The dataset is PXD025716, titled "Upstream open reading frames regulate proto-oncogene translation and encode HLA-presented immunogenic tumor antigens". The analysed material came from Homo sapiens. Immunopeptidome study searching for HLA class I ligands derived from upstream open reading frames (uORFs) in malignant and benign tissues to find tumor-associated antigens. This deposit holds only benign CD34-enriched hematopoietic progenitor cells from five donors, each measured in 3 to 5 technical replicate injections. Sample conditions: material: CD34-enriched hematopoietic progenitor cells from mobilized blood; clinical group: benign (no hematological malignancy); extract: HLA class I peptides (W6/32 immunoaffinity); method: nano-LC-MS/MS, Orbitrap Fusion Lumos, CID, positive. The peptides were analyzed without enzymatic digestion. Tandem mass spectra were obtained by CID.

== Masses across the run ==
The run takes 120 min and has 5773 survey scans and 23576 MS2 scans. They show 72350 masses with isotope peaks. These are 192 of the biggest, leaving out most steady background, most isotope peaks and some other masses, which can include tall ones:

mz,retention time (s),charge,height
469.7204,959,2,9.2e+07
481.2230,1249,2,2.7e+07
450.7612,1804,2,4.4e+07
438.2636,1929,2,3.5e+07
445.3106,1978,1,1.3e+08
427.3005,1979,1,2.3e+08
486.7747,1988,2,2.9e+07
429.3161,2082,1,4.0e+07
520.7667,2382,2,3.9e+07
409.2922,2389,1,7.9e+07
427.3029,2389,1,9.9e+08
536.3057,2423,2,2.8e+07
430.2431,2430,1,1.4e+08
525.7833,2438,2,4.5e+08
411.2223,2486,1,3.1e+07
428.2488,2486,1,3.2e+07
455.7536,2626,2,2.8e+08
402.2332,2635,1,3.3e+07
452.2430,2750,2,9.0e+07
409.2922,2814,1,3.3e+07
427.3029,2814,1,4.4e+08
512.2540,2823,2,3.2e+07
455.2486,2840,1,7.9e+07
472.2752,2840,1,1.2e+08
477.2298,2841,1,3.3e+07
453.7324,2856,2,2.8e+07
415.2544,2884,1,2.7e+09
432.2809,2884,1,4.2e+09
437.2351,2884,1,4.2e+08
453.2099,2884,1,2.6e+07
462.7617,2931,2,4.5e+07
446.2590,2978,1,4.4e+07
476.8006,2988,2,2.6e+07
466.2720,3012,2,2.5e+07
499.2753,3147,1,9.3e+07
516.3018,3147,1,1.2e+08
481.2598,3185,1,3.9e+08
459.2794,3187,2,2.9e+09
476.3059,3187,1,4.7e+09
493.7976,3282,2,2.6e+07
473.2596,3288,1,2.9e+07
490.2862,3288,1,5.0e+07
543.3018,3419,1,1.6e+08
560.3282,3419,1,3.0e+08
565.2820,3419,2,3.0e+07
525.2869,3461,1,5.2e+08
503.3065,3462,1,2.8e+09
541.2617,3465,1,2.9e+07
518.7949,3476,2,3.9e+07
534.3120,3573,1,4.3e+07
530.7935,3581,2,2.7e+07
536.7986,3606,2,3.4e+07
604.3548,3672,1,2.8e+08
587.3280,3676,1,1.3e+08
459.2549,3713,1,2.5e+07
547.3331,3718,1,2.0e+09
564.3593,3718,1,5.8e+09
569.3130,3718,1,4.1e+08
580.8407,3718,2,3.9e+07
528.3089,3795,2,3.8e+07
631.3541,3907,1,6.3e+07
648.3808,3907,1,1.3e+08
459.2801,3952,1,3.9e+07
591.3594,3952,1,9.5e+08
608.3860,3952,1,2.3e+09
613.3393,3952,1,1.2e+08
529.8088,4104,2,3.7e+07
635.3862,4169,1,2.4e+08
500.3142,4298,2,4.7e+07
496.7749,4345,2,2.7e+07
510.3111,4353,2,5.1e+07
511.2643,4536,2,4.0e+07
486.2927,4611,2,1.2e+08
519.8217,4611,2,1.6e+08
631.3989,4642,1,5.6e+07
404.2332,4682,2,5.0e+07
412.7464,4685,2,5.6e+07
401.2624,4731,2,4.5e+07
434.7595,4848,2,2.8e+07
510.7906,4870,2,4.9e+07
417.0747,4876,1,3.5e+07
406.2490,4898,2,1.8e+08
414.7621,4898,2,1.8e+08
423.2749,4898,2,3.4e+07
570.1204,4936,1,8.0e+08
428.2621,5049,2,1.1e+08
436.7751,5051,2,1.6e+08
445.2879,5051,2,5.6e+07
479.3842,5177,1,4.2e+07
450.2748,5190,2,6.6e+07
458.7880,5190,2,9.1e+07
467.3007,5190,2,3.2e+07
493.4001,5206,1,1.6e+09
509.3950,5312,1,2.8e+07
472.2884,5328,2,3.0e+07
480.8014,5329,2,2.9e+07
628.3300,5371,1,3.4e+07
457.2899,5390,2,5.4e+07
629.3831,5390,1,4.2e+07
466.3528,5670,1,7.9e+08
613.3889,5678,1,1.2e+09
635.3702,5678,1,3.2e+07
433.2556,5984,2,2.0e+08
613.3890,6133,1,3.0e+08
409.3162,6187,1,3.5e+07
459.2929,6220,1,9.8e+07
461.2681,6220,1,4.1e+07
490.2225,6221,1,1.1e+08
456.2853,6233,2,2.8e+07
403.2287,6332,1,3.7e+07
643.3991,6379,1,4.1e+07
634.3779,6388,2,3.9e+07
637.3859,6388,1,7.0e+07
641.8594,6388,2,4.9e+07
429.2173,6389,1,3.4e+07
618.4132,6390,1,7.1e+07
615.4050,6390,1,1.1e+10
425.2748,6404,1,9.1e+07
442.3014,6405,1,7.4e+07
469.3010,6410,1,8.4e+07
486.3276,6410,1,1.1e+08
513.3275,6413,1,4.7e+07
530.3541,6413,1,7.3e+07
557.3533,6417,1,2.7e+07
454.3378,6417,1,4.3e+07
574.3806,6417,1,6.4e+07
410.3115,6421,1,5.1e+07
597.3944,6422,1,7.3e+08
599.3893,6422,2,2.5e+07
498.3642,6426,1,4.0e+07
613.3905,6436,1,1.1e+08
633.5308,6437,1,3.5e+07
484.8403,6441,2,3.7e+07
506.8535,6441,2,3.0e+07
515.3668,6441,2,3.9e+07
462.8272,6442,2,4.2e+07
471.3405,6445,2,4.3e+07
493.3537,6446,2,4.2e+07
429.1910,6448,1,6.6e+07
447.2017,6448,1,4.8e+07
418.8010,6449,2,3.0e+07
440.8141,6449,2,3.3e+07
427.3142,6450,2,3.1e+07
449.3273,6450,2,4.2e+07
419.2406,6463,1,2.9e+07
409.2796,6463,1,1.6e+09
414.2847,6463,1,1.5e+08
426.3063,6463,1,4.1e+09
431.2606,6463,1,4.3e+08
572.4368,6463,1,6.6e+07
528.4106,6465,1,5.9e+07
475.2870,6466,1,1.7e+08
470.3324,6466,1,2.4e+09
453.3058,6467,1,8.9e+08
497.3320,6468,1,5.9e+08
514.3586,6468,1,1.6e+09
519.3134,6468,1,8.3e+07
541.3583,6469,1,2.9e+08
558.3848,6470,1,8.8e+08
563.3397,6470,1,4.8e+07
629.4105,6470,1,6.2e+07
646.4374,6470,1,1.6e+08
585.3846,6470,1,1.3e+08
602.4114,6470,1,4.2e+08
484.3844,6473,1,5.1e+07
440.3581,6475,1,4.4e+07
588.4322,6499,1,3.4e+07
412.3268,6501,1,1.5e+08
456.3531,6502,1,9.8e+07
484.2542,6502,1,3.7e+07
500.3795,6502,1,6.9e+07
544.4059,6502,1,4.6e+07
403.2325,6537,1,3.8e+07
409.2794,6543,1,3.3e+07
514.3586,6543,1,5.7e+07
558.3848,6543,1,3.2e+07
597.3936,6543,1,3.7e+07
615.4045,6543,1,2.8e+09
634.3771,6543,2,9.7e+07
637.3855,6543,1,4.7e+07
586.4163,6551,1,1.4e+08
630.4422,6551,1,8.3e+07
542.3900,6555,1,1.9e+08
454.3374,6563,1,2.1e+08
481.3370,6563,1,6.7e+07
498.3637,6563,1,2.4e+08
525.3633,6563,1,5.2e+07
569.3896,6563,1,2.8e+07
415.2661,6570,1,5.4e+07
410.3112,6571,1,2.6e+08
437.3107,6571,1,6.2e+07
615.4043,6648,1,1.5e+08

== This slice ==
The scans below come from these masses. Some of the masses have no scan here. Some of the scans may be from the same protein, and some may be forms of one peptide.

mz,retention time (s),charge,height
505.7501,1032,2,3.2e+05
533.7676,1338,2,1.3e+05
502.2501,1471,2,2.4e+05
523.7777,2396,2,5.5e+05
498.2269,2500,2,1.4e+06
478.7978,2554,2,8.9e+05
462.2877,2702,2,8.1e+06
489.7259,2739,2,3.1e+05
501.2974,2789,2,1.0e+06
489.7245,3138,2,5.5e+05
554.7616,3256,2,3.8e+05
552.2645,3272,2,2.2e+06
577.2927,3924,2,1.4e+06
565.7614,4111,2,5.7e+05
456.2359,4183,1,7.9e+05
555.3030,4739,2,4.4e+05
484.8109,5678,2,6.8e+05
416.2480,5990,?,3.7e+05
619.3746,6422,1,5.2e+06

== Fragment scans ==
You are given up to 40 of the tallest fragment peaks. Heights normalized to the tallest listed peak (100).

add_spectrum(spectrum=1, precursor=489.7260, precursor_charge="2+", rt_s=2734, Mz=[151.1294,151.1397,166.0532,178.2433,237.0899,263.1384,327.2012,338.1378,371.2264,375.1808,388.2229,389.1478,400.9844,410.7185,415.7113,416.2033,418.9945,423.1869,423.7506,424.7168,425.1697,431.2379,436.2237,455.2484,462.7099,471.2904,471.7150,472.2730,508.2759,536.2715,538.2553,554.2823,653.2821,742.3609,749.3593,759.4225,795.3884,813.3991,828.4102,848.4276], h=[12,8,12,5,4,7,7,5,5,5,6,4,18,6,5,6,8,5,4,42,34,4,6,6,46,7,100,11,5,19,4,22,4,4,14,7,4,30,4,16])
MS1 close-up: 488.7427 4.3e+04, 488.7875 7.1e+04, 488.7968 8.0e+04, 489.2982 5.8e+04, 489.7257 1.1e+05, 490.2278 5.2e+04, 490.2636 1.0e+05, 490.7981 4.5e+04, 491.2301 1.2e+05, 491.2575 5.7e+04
Fragment ions: 166.0532 y1, 237.0899 y2, 338.1378 y3, 425.1697 y4, 538.2553 y5, 653.2821 y6, 554.2823 b5, 742.3609 b7, 813.3991 b8, 423.1869 b4-H2O, 536.2715 b5-H2O, 795.3884 b8-H2O
Peptide call: EPVDISTAM(ox) 99%
Protein: Protein SON (SON, P18583)

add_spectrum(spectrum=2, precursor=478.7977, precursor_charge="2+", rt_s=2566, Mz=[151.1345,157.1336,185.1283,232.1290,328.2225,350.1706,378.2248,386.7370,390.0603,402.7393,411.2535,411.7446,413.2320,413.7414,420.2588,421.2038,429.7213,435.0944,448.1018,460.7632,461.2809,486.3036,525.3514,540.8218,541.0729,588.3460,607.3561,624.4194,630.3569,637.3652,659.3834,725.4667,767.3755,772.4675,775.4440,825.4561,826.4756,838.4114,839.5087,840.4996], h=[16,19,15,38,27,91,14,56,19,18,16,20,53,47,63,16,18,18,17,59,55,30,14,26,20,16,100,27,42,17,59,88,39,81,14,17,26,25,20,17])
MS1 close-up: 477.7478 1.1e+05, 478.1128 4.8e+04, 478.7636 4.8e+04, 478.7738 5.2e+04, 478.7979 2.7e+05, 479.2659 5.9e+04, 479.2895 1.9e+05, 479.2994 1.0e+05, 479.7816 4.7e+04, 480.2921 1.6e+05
Fragment ions: 232.1290 y2, 588.3460 y5, 659.3834 y6, 772.4675 y7, 386.7370 y7²⁺, 185.1283 b2, 525.3514 b5, 624.4194 b6, 725.4667 b7, 839.5087 b8, 420.2588 b8²⁺, 378.2248 y7-NH3²⁺, 411.2535 b8-H2O²⁺, 411.7446 b8-NH3²⁺, 157.1336 a2
Peptide call: ALIARVTNV 99%
Protein: Apoptosis-associated speck-like protein containing a CARD (PYCARD, Q9ULZ3)

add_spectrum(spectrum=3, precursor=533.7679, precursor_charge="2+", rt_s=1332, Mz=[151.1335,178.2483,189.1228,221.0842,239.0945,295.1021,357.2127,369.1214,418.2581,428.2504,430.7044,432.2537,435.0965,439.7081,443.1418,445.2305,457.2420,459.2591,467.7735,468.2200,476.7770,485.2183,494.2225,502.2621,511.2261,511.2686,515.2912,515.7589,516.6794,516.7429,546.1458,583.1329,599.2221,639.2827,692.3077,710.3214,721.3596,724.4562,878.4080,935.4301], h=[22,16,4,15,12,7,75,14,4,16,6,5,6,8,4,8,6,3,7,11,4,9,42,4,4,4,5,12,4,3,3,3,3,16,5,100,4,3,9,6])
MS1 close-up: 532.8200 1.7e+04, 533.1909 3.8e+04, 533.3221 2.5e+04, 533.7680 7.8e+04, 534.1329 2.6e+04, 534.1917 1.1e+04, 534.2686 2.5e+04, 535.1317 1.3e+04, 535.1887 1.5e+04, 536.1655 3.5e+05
Fragment ions: 189.1228 y2, 357.2127 y4, 428.2504 y5, 511.2261 b5, 639.2827 b7, 710.3214 b8, 878.4080 b10, 439.7081 b10²⁺, 935.4301 b11, 468.2200 b11²⁺, 692.3077 b8-H2O, 430.7044 b10-H2O²⁺
Peptide call: THQGSGAAPAGI 90%
Protein: Apoptosis-associated speck-like protein containing a CARD (PYCARD, Q9ULZ3)

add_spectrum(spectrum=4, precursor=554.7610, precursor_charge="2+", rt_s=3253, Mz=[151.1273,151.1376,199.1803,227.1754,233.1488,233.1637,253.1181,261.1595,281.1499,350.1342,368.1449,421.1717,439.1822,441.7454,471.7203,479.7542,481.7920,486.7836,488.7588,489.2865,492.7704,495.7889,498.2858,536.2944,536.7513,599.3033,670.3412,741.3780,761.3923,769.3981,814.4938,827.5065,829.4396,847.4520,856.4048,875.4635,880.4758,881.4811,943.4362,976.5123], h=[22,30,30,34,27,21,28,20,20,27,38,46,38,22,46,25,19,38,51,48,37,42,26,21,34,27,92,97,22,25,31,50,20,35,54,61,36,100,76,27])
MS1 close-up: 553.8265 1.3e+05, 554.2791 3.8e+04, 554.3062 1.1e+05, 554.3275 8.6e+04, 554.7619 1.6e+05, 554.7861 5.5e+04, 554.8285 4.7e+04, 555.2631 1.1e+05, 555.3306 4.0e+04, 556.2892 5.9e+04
Fragment ions: 253.1181 y2, 368.1449 y3, 439.1822 y4, 227.1754 b2, 599.3033 b5, 670.3412 b6, 741.3780 b7, 856.4048 b8, 943.4362 b9, 350.1342 y3-H2O, 421.1717 y4-H2O, 199.1803 a2
Peptide call: ILQEDAADSF 99%
Protein: Unconventional myosin-If (MYO1F, O00160)

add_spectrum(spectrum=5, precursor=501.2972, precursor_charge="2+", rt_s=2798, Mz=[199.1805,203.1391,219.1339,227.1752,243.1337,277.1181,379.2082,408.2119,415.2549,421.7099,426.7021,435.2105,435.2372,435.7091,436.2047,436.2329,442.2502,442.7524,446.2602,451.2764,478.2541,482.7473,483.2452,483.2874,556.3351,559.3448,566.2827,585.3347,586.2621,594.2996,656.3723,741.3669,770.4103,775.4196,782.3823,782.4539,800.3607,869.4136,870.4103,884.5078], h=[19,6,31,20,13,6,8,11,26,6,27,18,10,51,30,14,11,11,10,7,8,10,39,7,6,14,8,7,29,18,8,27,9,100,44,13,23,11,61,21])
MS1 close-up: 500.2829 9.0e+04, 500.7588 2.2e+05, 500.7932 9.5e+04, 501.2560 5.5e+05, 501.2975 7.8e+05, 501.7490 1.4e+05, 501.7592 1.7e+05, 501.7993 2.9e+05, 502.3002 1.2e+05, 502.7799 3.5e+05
Fragment ions: 446.2602 y4, 559.3448 y5, 775.4196 y7, 227.1752 b2, 556.3351 b5, 884.5078 b8, 379.2082 y7-H2O²⁺, 199.1805 a2
Peptide call: ILSEIKEAV 85%; else IISELVQTV 10%
The fragments do not clearly separate these candidates.
Protein: Ribosome quality control complex subunit TCF25 (TCF25, Q9BQ70)
Likely co-fragmented peptide: GHIQGTFEL, 2+, precursor 501.26. Ions: 408.2119 y3, 436.2329 b4, 566.2827 y5, 594.2996 b6, 741.3669 b7, 870.4103 b8

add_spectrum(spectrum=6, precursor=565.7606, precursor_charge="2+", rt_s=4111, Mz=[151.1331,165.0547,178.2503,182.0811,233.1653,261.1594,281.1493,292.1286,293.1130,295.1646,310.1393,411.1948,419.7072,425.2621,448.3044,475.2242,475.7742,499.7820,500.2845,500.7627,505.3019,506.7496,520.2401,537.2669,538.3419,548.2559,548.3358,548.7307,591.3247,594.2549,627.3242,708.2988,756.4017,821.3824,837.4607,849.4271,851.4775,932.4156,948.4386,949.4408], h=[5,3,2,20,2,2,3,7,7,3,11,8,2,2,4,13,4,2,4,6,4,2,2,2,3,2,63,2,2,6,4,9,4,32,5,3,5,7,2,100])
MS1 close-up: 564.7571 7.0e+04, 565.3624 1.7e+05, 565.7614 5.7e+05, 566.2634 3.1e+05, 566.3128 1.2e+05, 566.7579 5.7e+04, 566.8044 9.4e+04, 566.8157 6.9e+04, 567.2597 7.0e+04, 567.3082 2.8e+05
Fragment ions: 182.0811 y1, 310.1393 y2, 537.2669 y4, 594.2549 b5, 708.2988 b6, 821.3824 b7, 949.4408 b8, 292.1286 y2-H2O, 293.1130 y2-NH3, 520.2401 y4-NH3, 932.4156 b8-NH3
Peptide call: YPADFNIQY 99%
Protein: Integrator complex subunit 10 (INTS10, Q9NVR2)

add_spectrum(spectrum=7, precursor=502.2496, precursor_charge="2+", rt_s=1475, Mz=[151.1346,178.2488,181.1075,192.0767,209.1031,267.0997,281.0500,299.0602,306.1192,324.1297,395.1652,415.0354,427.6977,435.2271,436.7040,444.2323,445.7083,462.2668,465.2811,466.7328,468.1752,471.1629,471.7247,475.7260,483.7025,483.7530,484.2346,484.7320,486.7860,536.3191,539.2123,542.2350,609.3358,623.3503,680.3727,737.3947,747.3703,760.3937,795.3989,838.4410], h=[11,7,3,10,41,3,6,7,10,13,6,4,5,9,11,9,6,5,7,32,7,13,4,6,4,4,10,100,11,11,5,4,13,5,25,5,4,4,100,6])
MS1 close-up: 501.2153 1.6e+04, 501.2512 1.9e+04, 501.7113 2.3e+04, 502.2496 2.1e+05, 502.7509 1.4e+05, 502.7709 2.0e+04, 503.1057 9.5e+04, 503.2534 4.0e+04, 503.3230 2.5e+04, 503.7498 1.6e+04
Fragment ions: 267.0997 y2, 468.1752 y4, 539.2123 y5, 465.2811 b4, 536.3191 b5, 623.3503 b6, 737.3947 b7, 838.4410 b8, 747.3703 y7-H2O
Peptide call: THILASNTM(ox) 90%
Protein: Protein SON (SON, P18583)
Likely co-fragmented peptide: AHDAFRSSL, 2+, precursor 502.25. Ions: 209.1031 b2, 324.1297 b3, 395.1652 b4, 462.2668 y4, 542.2350 b5, 609.3358 y5, 680.3727 y6, 795.3989 y7

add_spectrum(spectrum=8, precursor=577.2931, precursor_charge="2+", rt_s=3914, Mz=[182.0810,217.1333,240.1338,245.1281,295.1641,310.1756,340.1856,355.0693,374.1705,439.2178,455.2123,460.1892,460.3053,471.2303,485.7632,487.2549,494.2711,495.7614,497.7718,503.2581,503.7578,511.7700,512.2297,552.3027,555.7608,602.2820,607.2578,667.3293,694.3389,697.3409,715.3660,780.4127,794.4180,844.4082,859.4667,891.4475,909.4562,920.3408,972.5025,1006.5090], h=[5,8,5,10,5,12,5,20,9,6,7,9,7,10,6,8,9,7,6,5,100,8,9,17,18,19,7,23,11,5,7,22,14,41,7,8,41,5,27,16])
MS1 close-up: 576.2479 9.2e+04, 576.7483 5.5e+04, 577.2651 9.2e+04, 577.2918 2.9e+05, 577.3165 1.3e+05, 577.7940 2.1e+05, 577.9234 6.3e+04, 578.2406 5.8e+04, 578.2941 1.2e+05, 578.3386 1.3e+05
Fragment ions: 182.0810 y1, 310.1756 y2, 439.2178 y3, 552.3027 y4, 667.3293 y5, 780.4127 y6, 909.4562 y7, 1006.5090 y8, 503.7578 y8²⁺, 245.1281 b2, 374.1705 b3, 487.2549 b4, 602.2820 b5, 715.3660 b6, 844.4082 b7, 972.5025 b8, 891.4475 y7-H2O, 217.1333 a2, 340.1856 int(PEI), 455.2123 int(PEID), 697.3409 int(PEIDLE)
Peptide call: FPEIDLEKY 99%
Protein: Dihydrofolate reductase (DHFR, P00374)

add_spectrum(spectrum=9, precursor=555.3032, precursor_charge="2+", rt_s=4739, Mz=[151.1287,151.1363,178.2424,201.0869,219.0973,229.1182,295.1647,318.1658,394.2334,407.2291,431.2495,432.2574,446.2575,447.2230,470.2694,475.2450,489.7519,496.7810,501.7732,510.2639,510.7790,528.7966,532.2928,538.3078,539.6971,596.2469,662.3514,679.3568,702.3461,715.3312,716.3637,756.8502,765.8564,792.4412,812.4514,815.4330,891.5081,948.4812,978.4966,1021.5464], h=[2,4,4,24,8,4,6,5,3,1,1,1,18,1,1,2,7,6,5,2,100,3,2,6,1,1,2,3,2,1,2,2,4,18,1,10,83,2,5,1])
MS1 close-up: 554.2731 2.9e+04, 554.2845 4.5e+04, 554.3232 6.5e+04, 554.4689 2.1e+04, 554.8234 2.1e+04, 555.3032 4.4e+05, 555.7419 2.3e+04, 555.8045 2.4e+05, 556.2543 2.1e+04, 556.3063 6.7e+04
Fragment ions: 219.0973 y2, 318.1658 y3, 431.2495 y4, 532.2928 b4, 679.3568 b5, 792.4412 b6, 891.5081 b7, 446.2575 b7²⁺, 510.7790 b8²⁺, 201.0869 y2-H2O, 501.7732 b8-H2O²⁺, 229.1182 int(VE)
Peptide call: RLFDFLVEA 99%
Protein: Unconventional myosin-If (MYO1F, O00160)

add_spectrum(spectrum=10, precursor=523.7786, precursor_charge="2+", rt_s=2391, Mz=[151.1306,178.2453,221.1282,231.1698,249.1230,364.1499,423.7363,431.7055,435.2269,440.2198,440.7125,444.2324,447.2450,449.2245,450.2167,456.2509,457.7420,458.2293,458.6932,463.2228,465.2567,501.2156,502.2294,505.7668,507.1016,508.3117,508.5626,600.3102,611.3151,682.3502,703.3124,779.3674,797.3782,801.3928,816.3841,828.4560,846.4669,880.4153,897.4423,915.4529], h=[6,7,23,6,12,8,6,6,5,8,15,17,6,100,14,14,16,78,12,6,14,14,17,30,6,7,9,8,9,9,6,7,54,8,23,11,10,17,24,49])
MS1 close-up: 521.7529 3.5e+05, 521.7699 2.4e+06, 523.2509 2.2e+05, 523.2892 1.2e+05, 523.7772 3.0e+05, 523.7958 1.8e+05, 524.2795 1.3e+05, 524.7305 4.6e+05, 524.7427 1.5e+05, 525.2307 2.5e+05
Fragment ions: 231.1698 y2, 447.2450 y4, 600.3102 b5, 816.3841 b7, 915.4529 b8, 458.2293 b8²⁺, 897.4423 b8-H2O, 449.2245 b8-H2O²⁺
Peptide call: ERSLNTDVL 90%
Protein: Pre-mRNA-splicing factor ATP-dependent RNA helicase PRP16 (DHX38, Q92620)
Likely co-fragmented peptide: TFDASRTTF, 2+, precursor 523.25. Ions: 249.1230 b2, 364.1499 b3, 611.3151 y5, 682.3502 y6, 779.3674 b7, 797.3782 y7, 880.4153 b8

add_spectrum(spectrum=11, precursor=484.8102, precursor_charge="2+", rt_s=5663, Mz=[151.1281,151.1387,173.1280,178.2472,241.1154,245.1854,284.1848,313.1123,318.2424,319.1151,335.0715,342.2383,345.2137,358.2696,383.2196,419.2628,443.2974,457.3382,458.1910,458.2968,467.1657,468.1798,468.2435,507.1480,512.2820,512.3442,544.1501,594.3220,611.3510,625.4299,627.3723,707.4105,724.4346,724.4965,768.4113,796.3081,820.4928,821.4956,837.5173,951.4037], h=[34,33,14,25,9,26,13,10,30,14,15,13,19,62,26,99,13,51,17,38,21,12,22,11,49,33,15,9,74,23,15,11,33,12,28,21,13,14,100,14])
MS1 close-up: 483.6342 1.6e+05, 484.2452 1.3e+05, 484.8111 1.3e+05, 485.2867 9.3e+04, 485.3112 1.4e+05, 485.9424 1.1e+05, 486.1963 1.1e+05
Fragment ions: 245.1854 y2, 358.2696 y3, 457.3382 y4, 512.2820 b5, 611.3510 b6, 724.4346 b7, 837.5173 b8, 594.3220 b6-NH3, 707.4105 b7-NH3, 820.4928 b8-NH3, 821.4956 b8-NH3 iso1
Peptide call: NLANVVLLL 99%
Protein: Pre-mRNA-splicing factor ATP-dependent RNA helicase PRP16 (DHX38, Q92620)

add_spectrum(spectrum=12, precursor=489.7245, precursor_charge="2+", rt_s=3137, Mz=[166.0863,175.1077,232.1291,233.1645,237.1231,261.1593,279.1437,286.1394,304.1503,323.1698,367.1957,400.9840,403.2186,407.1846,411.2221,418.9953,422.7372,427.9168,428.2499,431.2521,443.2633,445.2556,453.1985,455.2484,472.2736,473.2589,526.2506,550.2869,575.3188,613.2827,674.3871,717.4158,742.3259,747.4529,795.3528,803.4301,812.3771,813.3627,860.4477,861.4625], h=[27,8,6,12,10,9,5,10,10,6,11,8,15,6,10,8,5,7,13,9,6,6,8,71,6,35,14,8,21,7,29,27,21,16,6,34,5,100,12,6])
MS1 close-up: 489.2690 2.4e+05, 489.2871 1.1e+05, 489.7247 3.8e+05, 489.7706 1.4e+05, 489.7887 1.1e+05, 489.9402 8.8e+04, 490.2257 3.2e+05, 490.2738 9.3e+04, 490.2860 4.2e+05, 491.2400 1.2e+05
Fragment ions: 166.0863 y1, 237.1231 y2, 453.1985 y4, 526.2506 b5, 613.2827 b6, 742.3259 b7, 813.3627 b8, 795.3528 b8-H2O
Peptide call: LPDEASEAF 99%
Protein: Huntingtin (HTT, P42858)
Likely co-fragmented peptide: KLDAFVEGV, 2+, precursor 489.27. Ions: 175.1077 y2, 304.1503 y3, 403.2186 y4, 428.2499 b4, 550.2869 y5, 575.3188 b5, 674.3871 b6, 803.4301 b7, 860.4477 b8

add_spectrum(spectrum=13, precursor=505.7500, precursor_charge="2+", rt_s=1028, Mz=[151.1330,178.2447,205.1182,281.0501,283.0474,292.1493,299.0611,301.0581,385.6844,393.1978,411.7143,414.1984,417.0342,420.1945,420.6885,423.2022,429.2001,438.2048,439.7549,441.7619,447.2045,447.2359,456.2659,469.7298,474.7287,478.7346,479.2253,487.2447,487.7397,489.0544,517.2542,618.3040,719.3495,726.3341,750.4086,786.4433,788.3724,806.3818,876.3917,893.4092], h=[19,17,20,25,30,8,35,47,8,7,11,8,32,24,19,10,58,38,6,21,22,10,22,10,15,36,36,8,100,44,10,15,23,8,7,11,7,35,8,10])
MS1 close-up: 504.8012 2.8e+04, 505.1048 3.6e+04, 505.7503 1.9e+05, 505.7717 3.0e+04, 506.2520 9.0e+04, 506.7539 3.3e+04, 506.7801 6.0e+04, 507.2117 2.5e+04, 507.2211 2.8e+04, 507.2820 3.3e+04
Fragment ions: 205.1182 y2, 292.1493 y3, 393.1978 y4, 726.3341 y7, 517.2542 b4, 618.3040 b5, 719.3495 b6, 806.3818 b7, 893.4092 b8, 788.3724 b7-H2O, 876.3917 b8-NH3, 438.2048 b8-H2O²⁺
Peptide call: QRMTTTSSV 99%
Protein: Dihydrofolate reductase (DHFR, P00374) (or a close relative)

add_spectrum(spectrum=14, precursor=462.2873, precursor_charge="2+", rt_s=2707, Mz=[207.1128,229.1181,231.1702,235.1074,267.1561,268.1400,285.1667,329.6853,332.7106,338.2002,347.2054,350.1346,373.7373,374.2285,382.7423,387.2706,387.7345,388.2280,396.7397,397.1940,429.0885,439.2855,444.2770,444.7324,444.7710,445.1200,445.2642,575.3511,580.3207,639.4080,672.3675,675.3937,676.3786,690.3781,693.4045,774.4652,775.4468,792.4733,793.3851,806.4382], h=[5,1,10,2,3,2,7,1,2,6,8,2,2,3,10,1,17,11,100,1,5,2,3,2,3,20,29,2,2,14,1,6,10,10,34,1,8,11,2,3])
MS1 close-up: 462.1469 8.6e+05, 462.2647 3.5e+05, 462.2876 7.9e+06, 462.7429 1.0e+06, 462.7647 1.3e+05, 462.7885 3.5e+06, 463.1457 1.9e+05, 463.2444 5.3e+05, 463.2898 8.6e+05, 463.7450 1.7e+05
Fragment ions: 231.1702 y2, 639.4080 y6, 285.1667 b2, 580.3207 b5, 693.4045 b6, 347.2054 b6²⁺, 792.4733 b7, 396.7397 b7²⁺, 267.1561 b2-H2O, 268.1400 b2-NH3, 675.3937 b6-H2O, 676.3786 b6-NH3, 338.2002 b6-H2O²⁺, 774.4652 b7-H2O, 775.4468 b7-NH3, 387.7345 b7-H2O²⁺, 388.2280 b7-NH3²⁺
Peptide call: QRPPTIVL 98%
Protein: E3 ubiquitin-protein ligase RLIM (RLIM, Q9NVW2)
Likely co-fragmented peptide: SFDSTVRL, 2+, precursor 462.74. Ions: 235.1074 b2, 350.1346 b3, 387.2706 y3, 575.3511 y5, 690.3781 y6, 793.3851 b7

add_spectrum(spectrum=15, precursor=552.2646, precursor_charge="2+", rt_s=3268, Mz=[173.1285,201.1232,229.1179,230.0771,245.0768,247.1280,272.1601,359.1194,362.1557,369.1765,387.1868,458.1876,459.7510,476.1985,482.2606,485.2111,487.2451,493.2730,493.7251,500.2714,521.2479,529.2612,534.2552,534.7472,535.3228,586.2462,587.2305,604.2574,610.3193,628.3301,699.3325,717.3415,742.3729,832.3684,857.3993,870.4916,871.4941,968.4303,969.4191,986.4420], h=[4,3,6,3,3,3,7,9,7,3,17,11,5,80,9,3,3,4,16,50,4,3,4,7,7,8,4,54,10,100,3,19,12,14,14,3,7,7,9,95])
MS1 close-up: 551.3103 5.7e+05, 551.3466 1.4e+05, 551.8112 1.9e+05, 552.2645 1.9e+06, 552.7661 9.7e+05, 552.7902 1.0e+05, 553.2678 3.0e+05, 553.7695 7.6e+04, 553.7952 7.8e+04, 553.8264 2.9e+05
Fragment ions: 247.1280 y2, 362.1557 y3, 476.1985 y4, 604.2574 y5, 717.3415 y6, 832.3684 y7, 201.1232 b2, 272.1601 b3, 387.1868 b4, 500.2714 b5, 628.3301 b6, 742.3729 b7, 857.3993 b8, 986.4420 b9, 229.1179 y2-H2O, 458.1876 y4-H2O, 586.2462 y5-H2O, 587.2305 y5-NH3, 699.3325 y6-H2O, 369.1765 b4-H2O, 482.2606 b5-H2O, 610.3193 b6-H2O, 968.4303 b9-H2O, 969.4191 b9-NH3, 173.1285 a2, 230.0771 int(ND), 245.0768 int(DE), 359.1194 int(NDE)
Peptide call: SLADLQNDEV 99%
Protein: Small ribosomal subunit protein eS1 (RPS3A, P61247)

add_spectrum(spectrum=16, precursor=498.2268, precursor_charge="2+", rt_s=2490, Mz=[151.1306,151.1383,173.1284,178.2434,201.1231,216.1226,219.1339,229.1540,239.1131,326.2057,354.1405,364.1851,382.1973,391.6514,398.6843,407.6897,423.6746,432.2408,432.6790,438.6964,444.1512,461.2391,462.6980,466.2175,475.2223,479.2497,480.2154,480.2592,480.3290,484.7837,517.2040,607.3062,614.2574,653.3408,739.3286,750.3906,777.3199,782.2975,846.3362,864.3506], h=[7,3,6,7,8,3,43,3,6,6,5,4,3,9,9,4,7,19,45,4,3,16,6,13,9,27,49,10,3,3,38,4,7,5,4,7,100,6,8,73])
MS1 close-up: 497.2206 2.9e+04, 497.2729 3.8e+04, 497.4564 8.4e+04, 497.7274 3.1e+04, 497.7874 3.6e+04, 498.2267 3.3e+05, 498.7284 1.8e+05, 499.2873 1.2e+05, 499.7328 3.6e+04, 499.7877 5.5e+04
Fragment ions: 219.1339 y2, 382.1973 y3, 479.2497 y4, 239.1131 b2, 354.1405 b3, 517.2040 b4, 614.2574 b5, 777.3199 b6, 864.3506 b7, 432.6790 b7²⁺, 201.1231 y2-H2O, 364.1851 y3-H2O, 461.2391 y4-H2O, 739.3286 y6-H2O, 438.6964 y7-H2O²⁺, 846.3362 b7-H2O, 423.6746 b7-H2O²⁺
Peptide call: THDYPYSL 99%
Protein: Transmembrane protein 214 (TMEM214, Q6NUQ4)

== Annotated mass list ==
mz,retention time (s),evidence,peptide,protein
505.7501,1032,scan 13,QRMTTTSSV,DHFR (or a close relative)
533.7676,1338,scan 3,THQGSGAAPAGI,PYCARD
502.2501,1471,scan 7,THILASNTM(ox),SON
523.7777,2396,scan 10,ERSLNTDVL,DHX38
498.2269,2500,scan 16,THDYPYSL,TMEM214
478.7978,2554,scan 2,ALIARVTNV,PYCARD
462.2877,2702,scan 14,QRPPTIVL,RLIM
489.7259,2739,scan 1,EPVDISTAM(ox),SON
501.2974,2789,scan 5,ILSEIKEAV,TCF25
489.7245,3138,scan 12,LPDEASEAF,HTT
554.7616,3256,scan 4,ILQEDAADSF,MYO1F
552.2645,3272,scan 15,SLADLQNDEV,RPS3A
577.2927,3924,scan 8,FPEIDLEKY,DHFR
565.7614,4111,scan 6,YPADFNIQY,INTS10
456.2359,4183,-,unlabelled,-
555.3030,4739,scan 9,RLFDFLVEA,MYO1F
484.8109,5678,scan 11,NLANVVLLL,DHX38
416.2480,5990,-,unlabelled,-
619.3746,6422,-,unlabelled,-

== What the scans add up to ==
- Scans 1 and 7: 2 peptides of Protein SON (SON, P18583). These scans cover residues 723-731 and 2219-2227 of its 2426 residues.
- Scans 2 and 3: 2 peptides of Apoptosis-associated speck-like protein containing a CARD (PYCARD, Q9ULZ3). These scans cover residues 89-100 and 121-129 of its 195 residues.
- Scans 4 and 9: 2 peptides of Unconventional myosin-If (MYO1F, O00160). These scans cover residues 360-368 and 833-842 of its 1098 residues.
- Scans 8 and 13: 2 peptides of Dihydrofolate reductase (DHFR, P00374). These scans cover residues 36-44 and 149-157 of its 187 residues. 1 of the peptides could also come from a close relative.
- Scans 10 and 11: 2 peptides of Pre-mRNA-splicing factor ATP-dependent RNA helicase PRP16 (DHX38, Q92620). These scans cover residues 656-664 and 890-898 of its 1227 residues.